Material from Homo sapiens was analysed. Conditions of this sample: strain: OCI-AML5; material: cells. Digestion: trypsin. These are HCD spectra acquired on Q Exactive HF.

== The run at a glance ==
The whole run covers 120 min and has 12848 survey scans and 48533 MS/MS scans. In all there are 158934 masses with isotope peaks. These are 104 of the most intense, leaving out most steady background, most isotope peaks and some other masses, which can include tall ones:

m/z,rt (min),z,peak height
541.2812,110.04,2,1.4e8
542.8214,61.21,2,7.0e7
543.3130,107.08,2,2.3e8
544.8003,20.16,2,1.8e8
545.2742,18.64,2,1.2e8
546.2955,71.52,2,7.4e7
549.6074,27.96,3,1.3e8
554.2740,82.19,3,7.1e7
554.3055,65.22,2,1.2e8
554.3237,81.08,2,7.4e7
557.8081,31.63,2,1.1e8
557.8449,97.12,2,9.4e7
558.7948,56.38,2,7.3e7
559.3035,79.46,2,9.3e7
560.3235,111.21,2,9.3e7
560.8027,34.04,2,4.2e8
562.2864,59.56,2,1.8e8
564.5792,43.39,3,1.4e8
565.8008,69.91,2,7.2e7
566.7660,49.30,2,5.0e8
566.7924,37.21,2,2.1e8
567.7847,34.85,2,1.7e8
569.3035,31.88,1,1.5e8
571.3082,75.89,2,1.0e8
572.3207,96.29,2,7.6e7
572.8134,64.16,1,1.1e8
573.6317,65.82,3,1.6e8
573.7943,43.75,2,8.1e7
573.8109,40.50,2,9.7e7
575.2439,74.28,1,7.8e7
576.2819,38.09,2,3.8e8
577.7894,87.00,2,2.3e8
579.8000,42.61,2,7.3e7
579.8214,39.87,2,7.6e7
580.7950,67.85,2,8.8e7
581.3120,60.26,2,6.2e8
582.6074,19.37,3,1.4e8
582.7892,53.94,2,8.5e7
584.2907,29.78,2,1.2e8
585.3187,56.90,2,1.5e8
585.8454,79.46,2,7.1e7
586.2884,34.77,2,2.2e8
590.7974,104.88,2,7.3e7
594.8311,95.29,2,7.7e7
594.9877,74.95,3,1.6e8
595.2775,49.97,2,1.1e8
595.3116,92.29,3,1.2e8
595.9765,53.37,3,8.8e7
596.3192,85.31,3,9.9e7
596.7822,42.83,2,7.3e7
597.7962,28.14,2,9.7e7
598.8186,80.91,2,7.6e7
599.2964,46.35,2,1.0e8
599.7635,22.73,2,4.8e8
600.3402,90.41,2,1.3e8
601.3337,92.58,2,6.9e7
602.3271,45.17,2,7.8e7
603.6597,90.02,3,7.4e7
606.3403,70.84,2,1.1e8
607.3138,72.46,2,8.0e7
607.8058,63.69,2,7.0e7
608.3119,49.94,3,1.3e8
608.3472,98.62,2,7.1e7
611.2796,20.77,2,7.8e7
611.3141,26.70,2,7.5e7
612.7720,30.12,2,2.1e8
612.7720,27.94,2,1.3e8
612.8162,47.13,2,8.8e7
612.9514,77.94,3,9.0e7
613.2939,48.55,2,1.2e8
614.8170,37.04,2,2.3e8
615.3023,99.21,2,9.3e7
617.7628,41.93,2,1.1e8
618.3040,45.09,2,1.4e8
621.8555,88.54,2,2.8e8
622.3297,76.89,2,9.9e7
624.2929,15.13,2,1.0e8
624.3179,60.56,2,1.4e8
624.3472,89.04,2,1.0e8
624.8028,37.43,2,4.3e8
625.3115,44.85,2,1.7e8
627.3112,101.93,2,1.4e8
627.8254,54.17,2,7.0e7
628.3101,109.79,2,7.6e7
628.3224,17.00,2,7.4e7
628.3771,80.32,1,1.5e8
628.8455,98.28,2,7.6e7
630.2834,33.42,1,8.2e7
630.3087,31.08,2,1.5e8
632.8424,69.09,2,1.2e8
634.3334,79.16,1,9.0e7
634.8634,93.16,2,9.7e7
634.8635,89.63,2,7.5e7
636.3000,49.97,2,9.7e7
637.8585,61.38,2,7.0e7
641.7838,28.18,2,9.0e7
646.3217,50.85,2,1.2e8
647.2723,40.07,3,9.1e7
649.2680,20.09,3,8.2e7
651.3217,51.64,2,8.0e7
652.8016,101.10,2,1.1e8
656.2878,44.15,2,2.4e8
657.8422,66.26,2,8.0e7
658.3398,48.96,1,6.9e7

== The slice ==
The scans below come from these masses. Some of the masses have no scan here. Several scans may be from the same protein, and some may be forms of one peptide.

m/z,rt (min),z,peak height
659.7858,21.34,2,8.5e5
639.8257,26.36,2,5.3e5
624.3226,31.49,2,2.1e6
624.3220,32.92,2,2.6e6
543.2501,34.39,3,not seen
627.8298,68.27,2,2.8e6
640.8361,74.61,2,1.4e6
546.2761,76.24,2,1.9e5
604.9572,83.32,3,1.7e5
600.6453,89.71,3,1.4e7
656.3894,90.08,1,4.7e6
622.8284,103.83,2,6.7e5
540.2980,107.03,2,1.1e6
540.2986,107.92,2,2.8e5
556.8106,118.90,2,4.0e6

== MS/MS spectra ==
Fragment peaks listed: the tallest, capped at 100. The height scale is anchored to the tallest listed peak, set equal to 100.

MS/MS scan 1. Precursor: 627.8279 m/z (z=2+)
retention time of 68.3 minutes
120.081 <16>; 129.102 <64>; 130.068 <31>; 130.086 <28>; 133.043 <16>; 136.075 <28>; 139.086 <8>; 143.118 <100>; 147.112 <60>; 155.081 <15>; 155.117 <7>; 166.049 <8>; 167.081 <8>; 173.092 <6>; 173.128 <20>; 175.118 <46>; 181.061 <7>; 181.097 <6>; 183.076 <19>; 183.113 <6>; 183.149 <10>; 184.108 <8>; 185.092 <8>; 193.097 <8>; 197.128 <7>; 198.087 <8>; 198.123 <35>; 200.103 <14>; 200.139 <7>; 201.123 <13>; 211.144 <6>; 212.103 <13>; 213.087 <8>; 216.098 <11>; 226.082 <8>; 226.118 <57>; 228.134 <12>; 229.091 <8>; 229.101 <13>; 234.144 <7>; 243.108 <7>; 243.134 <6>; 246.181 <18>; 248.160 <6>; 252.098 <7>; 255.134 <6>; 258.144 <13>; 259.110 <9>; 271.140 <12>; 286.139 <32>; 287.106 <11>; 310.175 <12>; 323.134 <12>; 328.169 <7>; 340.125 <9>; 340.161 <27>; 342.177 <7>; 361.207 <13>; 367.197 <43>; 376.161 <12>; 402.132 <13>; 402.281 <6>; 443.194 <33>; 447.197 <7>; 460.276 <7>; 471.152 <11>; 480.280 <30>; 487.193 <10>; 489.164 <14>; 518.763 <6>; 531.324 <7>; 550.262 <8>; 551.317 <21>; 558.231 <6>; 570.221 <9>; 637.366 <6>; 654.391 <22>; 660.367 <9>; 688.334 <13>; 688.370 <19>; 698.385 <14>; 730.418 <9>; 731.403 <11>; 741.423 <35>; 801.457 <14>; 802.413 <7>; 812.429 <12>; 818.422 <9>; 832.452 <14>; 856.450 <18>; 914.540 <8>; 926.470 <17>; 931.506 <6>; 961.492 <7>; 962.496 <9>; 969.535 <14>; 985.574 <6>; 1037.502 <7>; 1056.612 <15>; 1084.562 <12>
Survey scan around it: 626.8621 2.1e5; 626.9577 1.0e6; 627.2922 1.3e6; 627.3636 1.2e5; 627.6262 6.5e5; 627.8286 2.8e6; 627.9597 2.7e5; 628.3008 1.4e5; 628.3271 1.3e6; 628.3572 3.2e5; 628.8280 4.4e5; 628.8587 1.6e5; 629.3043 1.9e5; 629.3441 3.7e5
Proposed sequence: LSQNNFALGYK (0.99)
Protein: Non-selective voltage-gated ion channel VDAC3 (VDAC3, Q9Y277)
Fragment assignments: 120.081 is F immonium | 129.102 is y1-H2O | 130.086 is y1-NH3 | 136.075 is Y immonium | 147.112 is y1 | 173.128 is a2 | 183.113 is b2-H2O | 201.123 is b2 | 310.175 is y2 | 367.197 is y3 | 376.161 is int NNF | 447.197 is int NNFA | 480.280 is y4 | 551.317 is y5 | 698.385 is y6 | 812.429 is y7 | 926.470 is y8 | 1037.502 is y9-NH3

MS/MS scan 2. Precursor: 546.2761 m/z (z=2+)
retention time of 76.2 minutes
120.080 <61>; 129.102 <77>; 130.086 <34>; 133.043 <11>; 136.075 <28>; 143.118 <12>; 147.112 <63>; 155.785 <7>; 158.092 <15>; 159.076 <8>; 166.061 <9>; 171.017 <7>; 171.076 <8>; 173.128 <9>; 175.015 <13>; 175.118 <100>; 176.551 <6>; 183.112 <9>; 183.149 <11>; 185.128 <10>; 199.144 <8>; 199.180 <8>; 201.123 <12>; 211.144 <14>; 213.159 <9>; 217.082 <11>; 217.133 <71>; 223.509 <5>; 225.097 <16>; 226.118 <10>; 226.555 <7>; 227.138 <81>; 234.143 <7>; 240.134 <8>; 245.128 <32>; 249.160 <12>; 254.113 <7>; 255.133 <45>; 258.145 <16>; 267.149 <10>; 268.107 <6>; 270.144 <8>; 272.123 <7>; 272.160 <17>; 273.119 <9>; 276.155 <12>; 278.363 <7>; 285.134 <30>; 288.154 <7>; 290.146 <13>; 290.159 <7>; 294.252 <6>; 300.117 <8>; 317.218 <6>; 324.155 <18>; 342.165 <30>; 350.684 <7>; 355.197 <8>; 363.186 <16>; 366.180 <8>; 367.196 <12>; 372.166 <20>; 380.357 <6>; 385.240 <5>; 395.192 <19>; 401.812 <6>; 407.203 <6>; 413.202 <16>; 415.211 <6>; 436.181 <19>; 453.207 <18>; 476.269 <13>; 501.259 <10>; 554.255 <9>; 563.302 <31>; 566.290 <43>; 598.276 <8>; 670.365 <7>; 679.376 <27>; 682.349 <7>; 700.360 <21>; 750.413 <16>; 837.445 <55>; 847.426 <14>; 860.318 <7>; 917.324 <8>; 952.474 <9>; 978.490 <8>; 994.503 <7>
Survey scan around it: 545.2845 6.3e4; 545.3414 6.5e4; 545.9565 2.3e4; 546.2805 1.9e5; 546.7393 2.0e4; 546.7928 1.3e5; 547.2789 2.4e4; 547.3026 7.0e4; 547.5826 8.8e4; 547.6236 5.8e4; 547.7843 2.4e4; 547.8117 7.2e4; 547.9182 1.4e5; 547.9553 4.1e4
Proposed sequence: PFFHSLSEK (0.90)
Protein: Thioredoxin (TXN, P10599)
Fragment assignments: 120.080 is F immonium | 129.102 is y1-H2O | 130.086 is y1-NH3 | 147.112 is y1 | 217.133 is a2 | 245.128 is b2 | 258.145 is y2-H2O | 270.144 is int SLS-H2O | 276.155 is y2 | 288.154 is int SLS | 350.684 is y6²⁺ | 363.186 is y3 | 372.166 is int FHS | 415.211 is y7-H2O²⁺ | 476.269 is y4 | 563.302 is y5 | 598.276 is b5-H2O | 682.349 is y6-H2O | 700.360 is y6 | 847.426 is y7 | 994.503 is y8

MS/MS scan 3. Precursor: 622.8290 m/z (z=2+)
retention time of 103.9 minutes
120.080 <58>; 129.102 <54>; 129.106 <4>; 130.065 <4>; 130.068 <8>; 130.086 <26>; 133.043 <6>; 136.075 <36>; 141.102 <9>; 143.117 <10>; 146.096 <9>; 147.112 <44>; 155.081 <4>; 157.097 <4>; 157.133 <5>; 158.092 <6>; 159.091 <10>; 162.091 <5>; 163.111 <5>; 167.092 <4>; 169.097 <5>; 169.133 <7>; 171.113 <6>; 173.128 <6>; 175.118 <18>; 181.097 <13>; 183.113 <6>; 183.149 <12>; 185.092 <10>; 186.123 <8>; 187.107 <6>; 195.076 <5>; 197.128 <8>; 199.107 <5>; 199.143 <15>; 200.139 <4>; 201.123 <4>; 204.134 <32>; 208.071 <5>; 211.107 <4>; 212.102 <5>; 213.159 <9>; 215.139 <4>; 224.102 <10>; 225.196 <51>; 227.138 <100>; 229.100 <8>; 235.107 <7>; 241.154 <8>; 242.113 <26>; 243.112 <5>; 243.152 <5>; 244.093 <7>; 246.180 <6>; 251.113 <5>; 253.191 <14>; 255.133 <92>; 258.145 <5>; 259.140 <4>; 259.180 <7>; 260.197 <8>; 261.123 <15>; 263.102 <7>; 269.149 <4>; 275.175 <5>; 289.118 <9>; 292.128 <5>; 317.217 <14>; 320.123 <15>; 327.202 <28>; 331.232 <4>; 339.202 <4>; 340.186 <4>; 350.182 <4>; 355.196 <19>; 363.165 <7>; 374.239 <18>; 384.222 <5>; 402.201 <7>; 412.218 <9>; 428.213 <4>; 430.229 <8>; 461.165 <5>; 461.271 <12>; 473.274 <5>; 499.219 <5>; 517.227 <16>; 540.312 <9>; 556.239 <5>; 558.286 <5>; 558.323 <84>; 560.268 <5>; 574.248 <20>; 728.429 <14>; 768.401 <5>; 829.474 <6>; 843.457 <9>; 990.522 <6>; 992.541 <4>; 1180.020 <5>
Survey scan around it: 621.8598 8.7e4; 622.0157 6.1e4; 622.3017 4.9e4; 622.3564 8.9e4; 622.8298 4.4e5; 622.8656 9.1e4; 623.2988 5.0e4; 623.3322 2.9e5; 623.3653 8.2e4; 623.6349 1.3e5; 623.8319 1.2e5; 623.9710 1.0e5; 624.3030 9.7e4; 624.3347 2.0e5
Proposed sequence: [Delta:H(2)C(2)]-LDFDGLPSGIGK (0.90)
Protein: Protein flightless-1 homolog (FLII, Q13045)
Fragment assignments: 120.080 is F immonium | 129.102 is y1-H2O | 130.086 is y1-NH3 | 143.117 is int GL-CO | 147.112 is y1 | 157.097 is int PS-CO | 171.113 is int GL | 185.092 is int PS | 186.123 is y2-H2O | 187.107 is y2-NH3 | 204.134 is y2 | 224.102 is int PSG-H2O | 227.138 is a2 | 235.107 is int DF-CO | 242.113 is int PSG | 255.133 is b2 | 258.145 is int SGI | 263.102 is int DF | 317.217 is y3 | 320.123 is int FDG | 327.202 is y7-H2O²⁺ | 355.196 is int GLPS | 374.239 is y4 | 402.201 is b3 | 412.218 is int PSGIG | 461.271 is y5 | 499.219 is b4-H2O | 517.227 is b4 | 540.312 is y6-H2O | 556.239 is b5-H2O | 558.323 is y6 | 574.248 is b5 | 728.429 is y8 | 843.457 is y9 | 990.522 is y10

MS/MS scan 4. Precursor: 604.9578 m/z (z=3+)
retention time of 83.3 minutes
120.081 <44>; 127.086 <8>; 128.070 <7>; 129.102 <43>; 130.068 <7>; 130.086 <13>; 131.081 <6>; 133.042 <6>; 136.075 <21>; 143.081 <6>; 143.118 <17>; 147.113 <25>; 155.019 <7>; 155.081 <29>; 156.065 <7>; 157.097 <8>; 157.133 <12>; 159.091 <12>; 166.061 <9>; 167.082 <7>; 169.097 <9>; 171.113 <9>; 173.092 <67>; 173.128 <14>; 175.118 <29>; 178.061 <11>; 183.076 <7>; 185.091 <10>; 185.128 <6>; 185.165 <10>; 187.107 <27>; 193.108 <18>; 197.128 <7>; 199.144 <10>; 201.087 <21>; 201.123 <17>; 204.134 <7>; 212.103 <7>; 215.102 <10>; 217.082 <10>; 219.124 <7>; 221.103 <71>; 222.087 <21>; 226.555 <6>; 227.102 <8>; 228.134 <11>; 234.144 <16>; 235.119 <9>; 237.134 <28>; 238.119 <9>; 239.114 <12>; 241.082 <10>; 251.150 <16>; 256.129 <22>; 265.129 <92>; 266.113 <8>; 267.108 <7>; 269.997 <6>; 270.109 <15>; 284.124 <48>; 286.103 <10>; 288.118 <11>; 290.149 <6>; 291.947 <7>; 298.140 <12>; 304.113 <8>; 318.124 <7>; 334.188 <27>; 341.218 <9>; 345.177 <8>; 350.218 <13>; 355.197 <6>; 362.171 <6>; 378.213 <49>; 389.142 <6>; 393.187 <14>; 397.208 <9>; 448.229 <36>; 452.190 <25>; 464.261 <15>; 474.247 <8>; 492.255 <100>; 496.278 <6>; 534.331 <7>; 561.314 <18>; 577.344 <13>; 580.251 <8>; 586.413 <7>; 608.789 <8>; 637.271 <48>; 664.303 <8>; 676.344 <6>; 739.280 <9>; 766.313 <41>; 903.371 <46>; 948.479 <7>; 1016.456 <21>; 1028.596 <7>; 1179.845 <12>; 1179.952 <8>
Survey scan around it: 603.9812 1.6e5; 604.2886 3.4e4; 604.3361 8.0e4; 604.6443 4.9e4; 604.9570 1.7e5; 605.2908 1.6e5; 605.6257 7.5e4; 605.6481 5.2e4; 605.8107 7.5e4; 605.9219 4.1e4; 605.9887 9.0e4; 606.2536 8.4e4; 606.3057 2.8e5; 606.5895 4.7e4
Proposed sequence: [Delta:H(2)C(2)]-EQLAESILHEGSTGC[Carbamidomethyl]R (0.90)
Protein: Exportin-6 (XPO6, Q96QU8)
Fragment assignments: 128.070 is a1 | 133.042 is C(cam) immonium | 156.065 is b1 | 175.118 is y1 | 256.129 is a2 | 266.113 is b2-H2O | 270.109 is int AES-H2O | 284.124 is b2 | 288.118 is int AES | 318.124 is y2-NH3 | 397.208 is b3 | 452.190 is y8²⁺ | 580.251 is y5 | 608.789 is y11²⁺ | 637.271 is y6 | 664.303 is y12-H2O²⁺ | 766.313 is y7 | 903.371 is y8 | 1016.456 is y9

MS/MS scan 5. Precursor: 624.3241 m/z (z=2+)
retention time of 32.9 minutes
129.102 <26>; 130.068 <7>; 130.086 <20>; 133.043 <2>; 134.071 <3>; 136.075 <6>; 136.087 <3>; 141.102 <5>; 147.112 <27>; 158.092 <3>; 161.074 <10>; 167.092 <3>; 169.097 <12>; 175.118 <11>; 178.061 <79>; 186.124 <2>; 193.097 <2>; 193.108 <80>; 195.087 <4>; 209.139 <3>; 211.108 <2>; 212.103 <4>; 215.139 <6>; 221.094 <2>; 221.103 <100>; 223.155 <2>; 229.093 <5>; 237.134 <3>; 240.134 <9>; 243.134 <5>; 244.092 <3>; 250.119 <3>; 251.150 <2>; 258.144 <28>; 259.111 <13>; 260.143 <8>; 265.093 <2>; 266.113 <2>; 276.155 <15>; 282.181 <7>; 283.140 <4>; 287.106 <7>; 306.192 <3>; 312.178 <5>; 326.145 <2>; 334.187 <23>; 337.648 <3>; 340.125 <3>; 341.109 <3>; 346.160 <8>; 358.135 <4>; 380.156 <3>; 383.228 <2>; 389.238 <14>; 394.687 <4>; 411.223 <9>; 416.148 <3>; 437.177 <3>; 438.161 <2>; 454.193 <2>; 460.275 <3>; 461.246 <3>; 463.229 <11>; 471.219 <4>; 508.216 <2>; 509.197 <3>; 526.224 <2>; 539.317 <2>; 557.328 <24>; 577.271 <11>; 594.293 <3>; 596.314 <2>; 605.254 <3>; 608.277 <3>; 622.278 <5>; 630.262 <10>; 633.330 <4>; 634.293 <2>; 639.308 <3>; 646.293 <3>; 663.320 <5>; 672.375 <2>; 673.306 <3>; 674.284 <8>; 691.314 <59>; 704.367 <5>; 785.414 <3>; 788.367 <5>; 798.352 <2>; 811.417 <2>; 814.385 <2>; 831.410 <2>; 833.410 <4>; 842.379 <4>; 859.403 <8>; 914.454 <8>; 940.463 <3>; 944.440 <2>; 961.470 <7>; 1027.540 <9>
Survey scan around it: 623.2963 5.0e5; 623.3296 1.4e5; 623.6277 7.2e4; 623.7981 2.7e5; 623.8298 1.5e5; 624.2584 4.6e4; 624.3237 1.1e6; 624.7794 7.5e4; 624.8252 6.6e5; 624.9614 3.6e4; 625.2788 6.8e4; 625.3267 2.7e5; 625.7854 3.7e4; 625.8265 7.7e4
Proposed sequence: [Delta:H(2)C(2)]-GHLENNPALEK (0.85)
Protein: Large ribosomal subunit protein uL10 (RPLP0, P05388) (or a close relative)
Fragment assignments: 129.102 is y1-H2O | 130.086 is y1-NH3 | 141.102 is int PA-CO | 147.112 is y1 | 169.097 is int PA | 193.108 is a2 | 212.103 is int NP | 215.139 is int LE-CO | 221.103 is b2 | 223.155 is int HL-CO | 229.093 is int NN | 243.134 is int LE | 244.092 is int EN | 251.150 is int HL | 258.144 is y2-H2O | 276.155 is y2 | 282.181 is int PAL | 283.140 is int NPA | 306.192 is a3 | 326.145 is int NNP | 334.187 is b3 | 337.648 is b6-NH3²⁺ | 340.125 is int ENN-H2O | 346.160 is b6²⁺ | 358.135 is int ENN | 389.238 is y3 | 394.687 is b7²⁺ | 411.223 is int PALE | 460.275 is y4 | 463.229 is b4 | 471.219 is int LENN | 539.317 is y5-H2O | 557.328 is y5 | 577.271 is b5 | 663.320 is a6 | 673.306 is b6-H2O | 674.284 is b6-NH3 | 691.314 is b6 | 785.414 is y7 | 788.367 is b7 | 831.410 is a8 | 842.379 is b8-NH3 | 859.403 is b8 | 914.454 is y8 | 1027.540 is y9

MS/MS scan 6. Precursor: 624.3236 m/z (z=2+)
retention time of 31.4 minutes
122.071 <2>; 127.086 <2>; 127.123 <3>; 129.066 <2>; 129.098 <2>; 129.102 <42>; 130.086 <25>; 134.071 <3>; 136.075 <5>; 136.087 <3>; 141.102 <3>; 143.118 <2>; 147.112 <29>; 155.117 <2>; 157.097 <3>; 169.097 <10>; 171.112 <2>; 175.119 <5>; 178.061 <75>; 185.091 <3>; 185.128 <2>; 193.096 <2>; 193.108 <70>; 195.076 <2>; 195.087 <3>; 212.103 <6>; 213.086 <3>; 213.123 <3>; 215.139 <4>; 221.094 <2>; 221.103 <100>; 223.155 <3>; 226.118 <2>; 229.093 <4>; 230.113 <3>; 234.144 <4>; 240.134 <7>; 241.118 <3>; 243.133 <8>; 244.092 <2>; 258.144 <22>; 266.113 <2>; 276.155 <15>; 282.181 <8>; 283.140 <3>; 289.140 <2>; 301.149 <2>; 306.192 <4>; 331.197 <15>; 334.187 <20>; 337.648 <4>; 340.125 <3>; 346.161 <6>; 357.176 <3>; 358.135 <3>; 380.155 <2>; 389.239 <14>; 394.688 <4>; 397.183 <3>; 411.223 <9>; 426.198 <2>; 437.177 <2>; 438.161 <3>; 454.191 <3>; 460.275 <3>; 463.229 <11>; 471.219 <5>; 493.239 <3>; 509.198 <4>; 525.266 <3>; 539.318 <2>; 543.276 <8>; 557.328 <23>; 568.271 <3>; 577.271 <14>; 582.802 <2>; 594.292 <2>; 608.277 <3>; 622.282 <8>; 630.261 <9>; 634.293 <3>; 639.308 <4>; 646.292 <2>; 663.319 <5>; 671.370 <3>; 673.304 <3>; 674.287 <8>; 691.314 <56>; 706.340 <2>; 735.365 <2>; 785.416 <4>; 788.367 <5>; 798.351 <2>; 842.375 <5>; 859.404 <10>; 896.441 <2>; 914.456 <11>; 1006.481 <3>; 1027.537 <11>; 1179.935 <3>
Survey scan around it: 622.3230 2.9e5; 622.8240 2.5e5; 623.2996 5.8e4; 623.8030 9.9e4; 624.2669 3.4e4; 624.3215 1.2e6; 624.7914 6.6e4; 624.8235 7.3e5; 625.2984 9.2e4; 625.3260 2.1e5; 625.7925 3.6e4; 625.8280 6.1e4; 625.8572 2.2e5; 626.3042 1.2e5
The same precursor as scan 5. The peaks in common include scan 5's y1, y2, y3, y4, y5, y7, y8 and y9.
Proposed sequence: [Delta:H(2)C(2)]-GHLENNPALEK (0.90)
Protein: Large ribosomal subunit protein uL10 (RPLP0, P05388) (or a close relative)
Fragment assignments: 129.102 is y1-H2O | 130.086 is y1-NH3 | 141.102 is int PA-CO | 147.112 is y1 | 169.097 is int PA | 185.128 is int AL | 193.108 is a2 | 212.103 is int NP | 215.139 is int LE-CO | 221.103 is b2 | 229.093 is int NN | 243.133 is int LE | 244.092 is int EN | 258.144 is y2-H2O | 276.155 is y2 | 282.181 is int PAL | 283.140 is int NPA | 289.140 is b5²⁺ | 306.192 is a3 | 334.187 is b3 | 337.648 is b6-NH3²⁺ | 340.125 is int ENN-H2O | 346.161 is b6²⁺ | 357.176 is int LEN | 358.135 is int ENN | 389.239 is y3 | 394.688 is b7²⁺ | 397.183 is int NNPA | 411.223 is int PALE | 460.275 is y4 | 463.229 is b4 | 471.219 is int LENN | 539.318 is y5-H2O | 557.328 is y5 | 577.271 is b5 | 582.802 is y10²⁺ | 663.319 is a6 | 671.370 is y6 | 673.304 is b6-H2O | 674.287 is b6-NH3 | 691.314 is b6 | 785.416 is y7 | 788.367 is b7 | 842.375 is b8-NH3 | 859.404 is b8 | 896.441 is y8-H2O | 914.456 is y8 | 1027.537 is y9

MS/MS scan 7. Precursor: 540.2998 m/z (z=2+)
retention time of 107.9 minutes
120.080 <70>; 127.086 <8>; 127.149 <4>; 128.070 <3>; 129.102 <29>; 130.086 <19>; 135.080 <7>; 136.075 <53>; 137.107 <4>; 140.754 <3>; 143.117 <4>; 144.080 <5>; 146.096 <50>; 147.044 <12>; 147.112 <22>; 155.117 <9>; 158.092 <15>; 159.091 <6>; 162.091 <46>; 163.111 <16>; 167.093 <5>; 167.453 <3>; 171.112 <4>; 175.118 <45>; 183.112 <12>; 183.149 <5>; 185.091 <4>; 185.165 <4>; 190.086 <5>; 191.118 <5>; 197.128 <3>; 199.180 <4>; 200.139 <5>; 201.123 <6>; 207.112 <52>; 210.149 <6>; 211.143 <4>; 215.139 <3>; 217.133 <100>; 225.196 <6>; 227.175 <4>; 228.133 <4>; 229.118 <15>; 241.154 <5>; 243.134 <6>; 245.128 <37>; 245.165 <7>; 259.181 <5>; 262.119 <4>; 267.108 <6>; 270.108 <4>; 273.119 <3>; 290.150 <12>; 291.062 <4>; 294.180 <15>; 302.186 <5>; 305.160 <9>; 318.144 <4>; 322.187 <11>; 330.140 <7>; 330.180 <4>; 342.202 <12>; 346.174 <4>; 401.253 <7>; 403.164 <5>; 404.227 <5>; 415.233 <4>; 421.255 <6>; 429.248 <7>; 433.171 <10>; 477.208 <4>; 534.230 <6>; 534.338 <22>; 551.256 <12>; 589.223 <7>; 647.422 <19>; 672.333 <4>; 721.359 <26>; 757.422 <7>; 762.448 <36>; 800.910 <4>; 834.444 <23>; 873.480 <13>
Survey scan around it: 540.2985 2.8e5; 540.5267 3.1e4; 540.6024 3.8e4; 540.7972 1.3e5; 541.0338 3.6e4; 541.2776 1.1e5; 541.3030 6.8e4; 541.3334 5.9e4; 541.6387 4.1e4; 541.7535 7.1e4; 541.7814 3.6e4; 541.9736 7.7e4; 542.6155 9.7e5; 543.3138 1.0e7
Proposed sequence: [Delta:H(2)C(2)]-YQDILVFR (0.90)
Protein: Spermidine synthase (SRM, P19623)
Fragment assignments: 120.080 is F immonium | 136.075 is Y immonium | 158.092 is y1-NH3 | 162.091 is a1 | 175.118 is y1 | 190.086 is b1 | 290.150 is a2 | 305.160 is y2-NH3 | 318.144 is b2 | 322.187 is y2 | 342.202 is int DIL | 404.227 is y3-NH3 | 421.255 is y3 | 433.171 is b3 | 534.338 is y4 | 647.422 is y5 | 762.448 is y6 | 873.480 is y7-NH3

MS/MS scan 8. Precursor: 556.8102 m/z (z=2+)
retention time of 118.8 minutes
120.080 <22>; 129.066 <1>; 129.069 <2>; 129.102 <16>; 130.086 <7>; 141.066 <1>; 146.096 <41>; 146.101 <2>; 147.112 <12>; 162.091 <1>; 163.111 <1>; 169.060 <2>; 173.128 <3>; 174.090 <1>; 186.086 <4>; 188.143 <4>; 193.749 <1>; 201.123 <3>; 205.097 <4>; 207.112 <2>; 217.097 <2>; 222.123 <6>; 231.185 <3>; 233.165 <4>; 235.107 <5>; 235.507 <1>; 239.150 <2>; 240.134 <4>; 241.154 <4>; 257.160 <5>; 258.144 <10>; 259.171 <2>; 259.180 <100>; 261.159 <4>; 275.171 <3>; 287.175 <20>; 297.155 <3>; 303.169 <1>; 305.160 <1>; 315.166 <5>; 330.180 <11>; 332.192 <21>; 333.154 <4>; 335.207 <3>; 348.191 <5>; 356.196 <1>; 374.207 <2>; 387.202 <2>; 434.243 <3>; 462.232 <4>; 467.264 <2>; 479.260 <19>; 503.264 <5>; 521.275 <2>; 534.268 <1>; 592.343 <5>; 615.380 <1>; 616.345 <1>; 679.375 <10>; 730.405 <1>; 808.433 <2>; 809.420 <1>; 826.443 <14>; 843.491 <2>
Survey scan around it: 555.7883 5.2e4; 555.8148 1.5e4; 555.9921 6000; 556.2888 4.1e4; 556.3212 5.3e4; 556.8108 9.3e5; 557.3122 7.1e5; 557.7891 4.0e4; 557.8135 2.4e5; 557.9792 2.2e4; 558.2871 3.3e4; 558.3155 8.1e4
Proposed sequence: [Delta:H(2)C(2)]-FLFSLFGQK (0.90)
Protein: Aminoacyl tRNA synthase complex-interacting multifunctional protein 2 (AIMP2, Q13155)
Fragment assignments: 120.080 is F immonium | 129.102 is y1-H2O | 130.086 is y1-NH3 | 146.096 is a1 | 147.112 is y1 | 173.128 is int SL-CO | 174.090 is b1 | 186.086 is int GQ | 201.123 is int SL | 205.097 is int FG | 207.112 is int FS-CO | 217.097 is int FS-H2O | 233.165 is int LF-CO | 235.107 is int FS | 240.134 is y4²⁺ | 257.160 is y2-H2O | 258.144 is y2-NH3 | 259.180 is a2 | 261.159 is int LF | 275.171 is y2 | 287.175 is b2 | 315.166 is y3-NH3 | 330.180 is int LFS-H2O | 332.192 is y3 | 333.154 is int FGQ | 348.191 is int LFS | 434.243 is b3 | 462.232 is y4-NH3 | 479.260 is y4 | 503.264 is b4-H2O | 521.275 is b4 | 592.343 is y5 | 616.345 is b5-H2O | 679.375 is y6 | 808.433 is y7-H2O | 809.420 is y7-NH3 | 826.443 is y7

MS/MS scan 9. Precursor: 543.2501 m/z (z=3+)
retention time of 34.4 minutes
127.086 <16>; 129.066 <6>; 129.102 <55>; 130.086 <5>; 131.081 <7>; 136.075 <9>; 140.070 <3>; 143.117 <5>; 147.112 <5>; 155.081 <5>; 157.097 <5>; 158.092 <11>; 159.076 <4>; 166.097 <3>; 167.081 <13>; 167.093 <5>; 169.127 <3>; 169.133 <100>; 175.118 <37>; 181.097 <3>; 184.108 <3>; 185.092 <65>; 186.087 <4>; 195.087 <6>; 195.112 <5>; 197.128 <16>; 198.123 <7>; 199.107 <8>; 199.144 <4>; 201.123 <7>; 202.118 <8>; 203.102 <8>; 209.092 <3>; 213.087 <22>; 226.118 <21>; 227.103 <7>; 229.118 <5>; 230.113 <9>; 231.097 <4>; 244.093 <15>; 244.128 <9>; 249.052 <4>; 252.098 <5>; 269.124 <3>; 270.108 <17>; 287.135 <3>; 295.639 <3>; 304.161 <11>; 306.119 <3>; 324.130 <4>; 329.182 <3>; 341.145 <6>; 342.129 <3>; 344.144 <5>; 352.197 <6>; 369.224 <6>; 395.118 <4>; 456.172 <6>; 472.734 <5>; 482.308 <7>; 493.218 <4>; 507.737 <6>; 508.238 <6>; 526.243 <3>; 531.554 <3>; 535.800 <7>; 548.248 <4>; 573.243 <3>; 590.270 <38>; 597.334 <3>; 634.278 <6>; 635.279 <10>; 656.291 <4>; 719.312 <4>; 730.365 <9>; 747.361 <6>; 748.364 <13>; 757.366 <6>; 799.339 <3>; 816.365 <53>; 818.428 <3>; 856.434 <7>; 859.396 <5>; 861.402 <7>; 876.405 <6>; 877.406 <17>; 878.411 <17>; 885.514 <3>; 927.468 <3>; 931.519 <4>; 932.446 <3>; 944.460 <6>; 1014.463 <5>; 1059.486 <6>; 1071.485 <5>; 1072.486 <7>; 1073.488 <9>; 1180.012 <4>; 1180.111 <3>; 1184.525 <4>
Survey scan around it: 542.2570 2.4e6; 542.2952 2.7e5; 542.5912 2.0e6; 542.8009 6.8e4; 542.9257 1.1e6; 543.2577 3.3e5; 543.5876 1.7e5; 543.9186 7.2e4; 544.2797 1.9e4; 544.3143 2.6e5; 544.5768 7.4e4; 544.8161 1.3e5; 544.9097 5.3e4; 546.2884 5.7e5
Proposed sequence: [Delta:H(2)C(2)]-DAGADLDKPEPTC[Carbamidomethyl]GR (0.85)
Protein: NF-kappa-B inhibitor beta (NFKBIB, Q15653)
Fragment assignments: 158.092 is y1-NH3 | 175.118 is y1 | 185.092 is a2 | 213.087 is b2 | 244.093 is int GAD | 252.098 is b3-H2O | 270.108 is b3 | 295.639 is y5²⁺ | 341.145 is b4 | 344.144 is int DLD | 456.172 is b5 | 472.734 is y8²⁺ | 493.218 is y4 | 573.243 is y5-NH3 | 590.270 is y5 | 719.312 is y6 | 799.339 is y7-NH3 | 816.365 is y7 | 944.460 is y8 | 1059.486 is y9

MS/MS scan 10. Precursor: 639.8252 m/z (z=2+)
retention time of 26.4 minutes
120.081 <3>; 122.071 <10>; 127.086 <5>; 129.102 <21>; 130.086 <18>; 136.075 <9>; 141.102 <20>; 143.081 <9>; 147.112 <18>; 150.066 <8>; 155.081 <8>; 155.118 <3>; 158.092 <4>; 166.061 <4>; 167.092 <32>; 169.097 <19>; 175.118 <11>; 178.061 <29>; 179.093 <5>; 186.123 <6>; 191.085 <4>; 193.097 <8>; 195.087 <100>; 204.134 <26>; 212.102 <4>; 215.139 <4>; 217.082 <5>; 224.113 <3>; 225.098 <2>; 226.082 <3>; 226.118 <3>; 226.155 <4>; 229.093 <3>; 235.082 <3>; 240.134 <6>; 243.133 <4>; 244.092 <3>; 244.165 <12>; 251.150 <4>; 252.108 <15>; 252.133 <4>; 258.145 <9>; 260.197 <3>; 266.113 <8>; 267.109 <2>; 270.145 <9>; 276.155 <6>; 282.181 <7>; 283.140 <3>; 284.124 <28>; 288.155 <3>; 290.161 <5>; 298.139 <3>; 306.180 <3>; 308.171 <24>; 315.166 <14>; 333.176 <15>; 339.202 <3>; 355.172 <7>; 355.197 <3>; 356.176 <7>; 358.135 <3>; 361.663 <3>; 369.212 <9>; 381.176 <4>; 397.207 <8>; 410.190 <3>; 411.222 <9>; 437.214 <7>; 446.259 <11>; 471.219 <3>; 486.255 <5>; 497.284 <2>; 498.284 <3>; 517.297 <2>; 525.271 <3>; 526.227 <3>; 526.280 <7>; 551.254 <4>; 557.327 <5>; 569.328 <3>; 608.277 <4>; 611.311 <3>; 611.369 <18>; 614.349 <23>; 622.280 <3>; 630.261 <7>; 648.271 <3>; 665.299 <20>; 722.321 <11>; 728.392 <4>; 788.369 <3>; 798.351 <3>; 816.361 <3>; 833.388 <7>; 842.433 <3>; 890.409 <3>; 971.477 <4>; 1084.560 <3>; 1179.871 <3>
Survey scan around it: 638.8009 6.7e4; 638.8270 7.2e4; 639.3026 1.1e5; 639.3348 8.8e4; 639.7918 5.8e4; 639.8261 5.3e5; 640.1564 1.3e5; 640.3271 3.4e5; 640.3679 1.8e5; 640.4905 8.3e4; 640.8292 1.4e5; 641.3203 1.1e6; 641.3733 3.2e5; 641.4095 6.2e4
Proposed sequence: GHLENNPALE[Carbamidomethyl]K (0.75)
Protein: Large ribosomal subunit protein uL10 (RPLP0, P05388) (or a close relative), if the peptide is right
Fragment assignments: 129.102 is y1-H2O | 130.086 is y1-NH3 | 147.112 is y1 | 167.092 is a2 | 195.087 is b2 | 282.181 is int PAL | 283.140 is int NPA | 290.161 is b3-H2O | 308.171 is b3 | 315.166 is y2-H2O | 333.176 is y2 | 358.135 is int ENN | 437.214 is b4 | 446.259 is y3 | 471.219 is int LENN | 517.297 is y4 | 551.254 is b5 | 611.311 is y10²⁺ | 614.349 is y5 | 648.271 is b6-NH3 | 665.299 is b6 | 728.392 is y6 | 816.361 is b8-NH3 | 833.388 is b8 | 842.433 is y7 | 971.477 is y8 | 1084.560 is y9

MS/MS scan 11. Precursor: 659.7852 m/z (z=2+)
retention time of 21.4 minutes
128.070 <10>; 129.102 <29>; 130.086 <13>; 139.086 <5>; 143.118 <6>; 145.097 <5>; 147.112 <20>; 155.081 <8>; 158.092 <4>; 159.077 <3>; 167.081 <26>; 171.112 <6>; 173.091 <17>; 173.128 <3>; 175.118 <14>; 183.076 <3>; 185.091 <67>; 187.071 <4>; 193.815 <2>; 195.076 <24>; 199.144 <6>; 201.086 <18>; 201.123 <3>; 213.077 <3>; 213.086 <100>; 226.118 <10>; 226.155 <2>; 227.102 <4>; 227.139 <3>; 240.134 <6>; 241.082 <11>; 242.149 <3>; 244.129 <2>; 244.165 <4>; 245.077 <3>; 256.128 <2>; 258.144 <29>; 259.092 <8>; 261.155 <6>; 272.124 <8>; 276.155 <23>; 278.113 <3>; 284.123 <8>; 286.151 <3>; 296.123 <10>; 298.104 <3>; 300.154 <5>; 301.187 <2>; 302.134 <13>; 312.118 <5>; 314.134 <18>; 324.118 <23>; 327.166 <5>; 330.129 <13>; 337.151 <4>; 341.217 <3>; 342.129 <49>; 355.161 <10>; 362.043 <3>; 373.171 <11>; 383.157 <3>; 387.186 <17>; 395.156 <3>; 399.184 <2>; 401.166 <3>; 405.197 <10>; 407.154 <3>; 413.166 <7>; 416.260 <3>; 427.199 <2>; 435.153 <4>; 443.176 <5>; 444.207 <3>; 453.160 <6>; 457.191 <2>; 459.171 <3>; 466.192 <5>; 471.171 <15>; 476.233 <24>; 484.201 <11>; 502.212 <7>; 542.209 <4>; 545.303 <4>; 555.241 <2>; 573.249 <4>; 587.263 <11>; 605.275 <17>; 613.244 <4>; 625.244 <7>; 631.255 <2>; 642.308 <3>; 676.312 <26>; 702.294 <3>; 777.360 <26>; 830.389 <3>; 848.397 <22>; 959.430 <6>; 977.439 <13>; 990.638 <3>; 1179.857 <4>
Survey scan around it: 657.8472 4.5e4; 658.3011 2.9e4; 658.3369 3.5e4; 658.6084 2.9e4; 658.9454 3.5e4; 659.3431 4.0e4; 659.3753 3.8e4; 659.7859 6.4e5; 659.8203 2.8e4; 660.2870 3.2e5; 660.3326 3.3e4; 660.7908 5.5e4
Proposed sequence: [Delta:H(2)C(2)]-EGEEATAEAEEK (0.90)
Protein: Protein flightless-1 homolog (FLII, Q13045)
Fragment assignments: 128.070 is a1 | 129.102 is y1-H2O | 130.086 is y1-NH3 | 145.097 is int AT-CO | 147.112 is y1 | 155.081 is int AT-H2O | 159.077 is int GE-CO | 173.091 is int AT | 183.076 is int EA-H2O | 185.091 is a2 | 187.071 is int GE | 195.076 is b2-H2O | 201.086 is int EA | 213.086 is b2 | 226.118 is int ATA-H2O | 241.082 is int EE-H2O | 244.129 is int ATA | 258.144 is y2-H2O | 259.092 is int EE | 272.124 is int AEA | 276.155 is y2 | 284.123 is int EAT-H2O | 302.134 is int EAT | 312.118 is int EEA-H2O | 314.134 is a3 | 324.118 is b3-H2O | 330.129 is int EEA | 342.129 is b3 | 373.171 is int EATA | 387.186 is y3-H2O | 401.166 is int AEAE | 405.197 is y3 | 443.176 is a4 | 453.160 is b4-H2O | 459.171 is int EAEE | 471.171 is b4 | 476.233 is y4 | 542.209 is b5 | 573.249 is y11-H2O²⁺ | 587.263 is y5-H2O | 605.275 is y5 | 625.244 is b6-H2O | 676.312 is y6 | 777.360 is y7 | 830.389 is y8-H2O | 848.397 is y8 | 959.430 is y9-H2O | 977.439 is y9

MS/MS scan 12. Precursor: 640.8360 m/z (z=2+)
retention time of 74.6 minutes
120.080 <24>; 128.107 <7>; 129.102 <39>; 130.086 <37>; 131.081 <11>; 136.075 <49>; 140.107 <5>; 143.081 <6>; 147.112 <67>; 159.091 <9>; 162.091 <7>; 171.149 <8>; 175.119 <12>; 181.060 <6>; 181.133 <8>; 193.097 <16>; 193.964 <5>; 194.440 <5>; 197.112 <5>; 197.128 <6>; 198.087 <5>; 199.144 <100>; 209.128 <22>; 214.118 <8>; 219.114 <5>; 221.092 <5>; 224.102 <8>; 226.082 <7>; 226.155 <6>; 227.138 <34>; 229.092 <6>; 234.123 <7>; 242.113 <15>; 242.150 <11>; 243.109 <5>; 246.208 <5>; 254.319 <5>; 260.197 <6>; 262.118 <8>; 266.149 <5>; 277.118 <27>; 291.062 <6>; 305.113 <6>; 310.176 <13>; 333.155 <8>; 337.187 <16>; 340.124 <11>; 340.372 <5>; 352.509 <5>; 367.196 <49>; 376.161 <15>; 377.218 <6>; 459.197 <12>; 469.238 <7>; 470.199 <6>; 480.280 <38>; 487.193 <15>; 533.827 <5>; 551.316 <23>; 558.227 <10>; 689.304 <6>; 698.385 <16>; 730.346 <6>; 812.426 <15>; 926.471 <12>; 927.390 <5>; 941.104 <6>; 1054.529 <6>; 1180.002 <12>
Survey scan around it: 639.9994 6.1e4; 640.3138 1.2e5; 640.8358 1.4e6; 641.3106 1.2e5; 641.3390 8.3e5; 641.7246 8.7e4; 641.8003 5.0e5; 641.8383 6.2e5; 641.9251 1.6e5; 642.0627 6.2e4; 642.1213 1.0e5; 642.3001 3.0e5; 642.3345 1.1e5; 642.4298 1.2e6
Relative to scan 1, this peptide measures about 26.02 Da heavier. The peaks in common include that scan's y1, y2, y3, y4, y5, y6, y7 and y8. Moved by the same mass: scan 1's b2 to 227.138.
Proposed sequence: [Delta:H(2)C(2)]-LSQNNFALGYK (0.90)
Protein: Non-selective voltage-gated ion channel VDAC3 (VDAC3, Q9Y277)
Fragment assignments: 120.080 is F immonium | 129.102 is y1-H2O | 130.086 is y1-NH3 | 136.075 is Y immonium | 140.107 is b1 | 147.112 is y1 | 193.097 is int GY-CO | 199.144 is a2 | 209.128 is b2-H2O | 219.114 is int FA | 221.092 is int GY | 227.138 is b2 | 229.092 is int NN | 234.123 is int NF-CO | 242.150 is int ALG | 243.109 is int QN | 262.118 is int NF | 310.176 is y2 | 333.155 is int NFA | 337.187 is b3-H2O | 367.196 is y3 | 376.161 is int NNF | 469.238 is b4 | 480.280 is y4 | 551.316 is y5 | 698.385 is y6 | 730.346 is b6 | 812.426 is y7 | 926.471 is y8 | 1054.529 is y9

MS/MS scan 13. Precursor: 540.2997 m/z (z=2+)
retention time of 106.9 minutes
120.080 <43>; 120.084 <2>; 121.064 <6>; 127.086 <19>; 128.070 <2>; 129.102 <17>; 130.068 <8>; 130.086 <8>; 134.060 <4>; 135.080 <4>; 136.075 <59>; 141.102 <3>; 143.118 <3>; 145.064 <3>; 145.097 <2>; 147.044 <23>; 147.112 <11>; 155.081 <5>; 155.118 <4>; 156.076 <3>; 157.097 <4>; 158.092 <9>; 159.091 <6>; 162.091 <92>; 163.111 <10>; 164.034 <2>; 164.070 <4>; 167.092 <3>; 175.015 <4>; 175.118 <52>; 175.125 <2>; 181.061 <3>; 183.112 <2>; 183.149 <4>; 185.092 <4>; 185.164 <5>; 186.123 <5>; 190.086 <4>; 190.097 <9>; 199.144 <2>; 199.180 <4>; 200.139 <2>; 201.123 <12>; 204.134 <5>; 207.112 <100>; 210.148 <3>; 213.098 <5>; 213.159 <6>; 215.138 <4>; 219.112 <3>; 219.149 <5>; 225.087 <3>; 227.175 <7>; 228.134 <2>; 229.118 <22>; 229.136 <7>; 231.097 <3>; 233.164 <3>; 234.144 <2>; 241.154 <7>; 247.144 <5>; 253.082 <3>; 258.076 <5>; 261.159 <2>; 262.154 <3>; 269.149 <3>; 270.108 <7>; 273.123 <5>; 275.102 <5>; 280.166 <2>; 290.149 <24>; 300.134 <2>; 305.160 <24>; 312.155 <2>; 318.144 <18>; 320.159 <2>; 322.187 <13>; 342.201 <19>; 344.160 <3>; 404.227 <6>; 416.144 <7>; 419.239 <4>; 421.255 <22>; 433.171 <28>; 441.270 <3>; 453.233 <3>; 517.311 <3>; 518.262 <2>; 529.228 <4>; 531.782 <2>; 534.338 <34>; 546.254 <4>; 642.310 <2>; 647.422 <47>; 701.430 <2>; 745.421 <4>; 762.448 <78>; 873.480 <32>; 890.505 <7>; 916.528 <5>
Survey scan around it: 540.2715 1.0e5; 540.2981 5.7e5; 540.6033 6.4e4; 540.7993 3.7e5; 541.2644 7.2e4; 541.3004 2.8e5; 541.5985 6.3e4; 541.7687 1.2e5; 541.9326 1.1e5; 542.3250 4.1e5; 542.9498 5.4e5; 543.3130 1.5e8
The same precursor as scan 7. Recurring here: that scan's b2, b3, y1, y2, y3, y4, y5 and y6.
Proposed sequence: [Delta:H(2)C(2)]-YQDILVFR (0.85)
Protein: Spermidine synthase (SRM, P19623)
Fragment assignments: 120.080 is F immonium | 136.075 is Y immonium | 158.092 is y1-NH3 | 162.091 is a1 | 175.118 is y1 | 185.164 is int LV-CO | 190.086 is b1 | 199.180 is int IL-CO | 201.123 is int DI-CO | 213.159 is int LV | 219.149 is int VF-CO | 227.175 is int IL | 229.118 is int DI | 247.144 is int VF | 290.149 is a2 | 300.134 is b2-H2O | 305.160 is y2-NH3 | 318.144 is b2 | 322.187 is y2 | 342.201 is int DIL | 404.227 is y3-NH3 | 416.144 is b3-NH3 | 421.255 is y3 | 433.171 is b3 | 441.270 is int DILV | 517.311 is y4-NH3 | 518.262 is a4 | 529.228 is b4-NH3 | 531.782 is p-NH3²⁺ | 534.338 is y4 | 546.254 is b4 | 642.310 is b5-NH3 | 647.422 is y5 | 745.421 is y6-NH3 | 762.448 is y6 | 873.480 is y7-NH3 | 890.505 is y7

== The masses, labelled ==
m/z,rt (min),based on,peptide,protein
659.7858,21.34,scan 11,[Delta:H(2)C(2)]-EGEEATAEAEEK,FLII
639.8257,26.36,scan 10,GHLENNPALE[Carbamidomethyl]K (uncertain),"RPLP0 (or a close relative), if the peptide is right"
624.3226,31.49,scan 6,[Delta:H(2)C(2)]-GHLENNPALEK,RPLP0 (or a close relative)
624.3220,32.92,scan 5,[Delta:H(2)C(2)]-GHLENNPALEK,RPLP0 (or a close relative)
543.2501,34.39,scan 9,[Delta:H(2)C(2)]-DAGADLDKPEPTC[Carbamidomethyl]GR,NFKBIB
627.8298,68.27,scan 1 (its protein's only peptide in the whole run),LSQNNFALGYK,VDAC3 (rests on one peptide)
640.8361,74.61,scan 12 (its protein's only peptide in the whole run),[Delta:H(2)C(2)]-LSQNNFALGYK,VDAC3 (rests on one peptide)
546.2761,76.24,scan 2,PFFHSLSEK,TXN
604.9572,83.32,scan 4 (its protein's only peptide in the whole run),[Delta:H(2)C(2)]-EQLAESILHEGSTGC[Carbamidomethyl]R,XPO6 (rests on one peptide)
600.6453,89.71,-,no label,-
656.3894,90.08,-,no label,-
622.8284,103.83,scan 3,[Delta:H(2)C(2)]-LDFDGLPSGIGK,FLII
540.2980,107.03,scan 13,[Delta:H(2)C(2)]-YQDILVFR,SRM
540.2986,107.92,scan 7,[Delta:H(2)C(2)]-YQDILVFR,SRM
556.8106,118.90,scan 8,[Delta:H(2)C(2)]-FLFSLFGQK,AIMP2

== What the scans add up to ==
- Scans 3 and 11: 2 peptides of Protein flightless-1 homolog (FLII, Q13045). These scans cover residues 304-315 and 963-974 of its 1269 residues.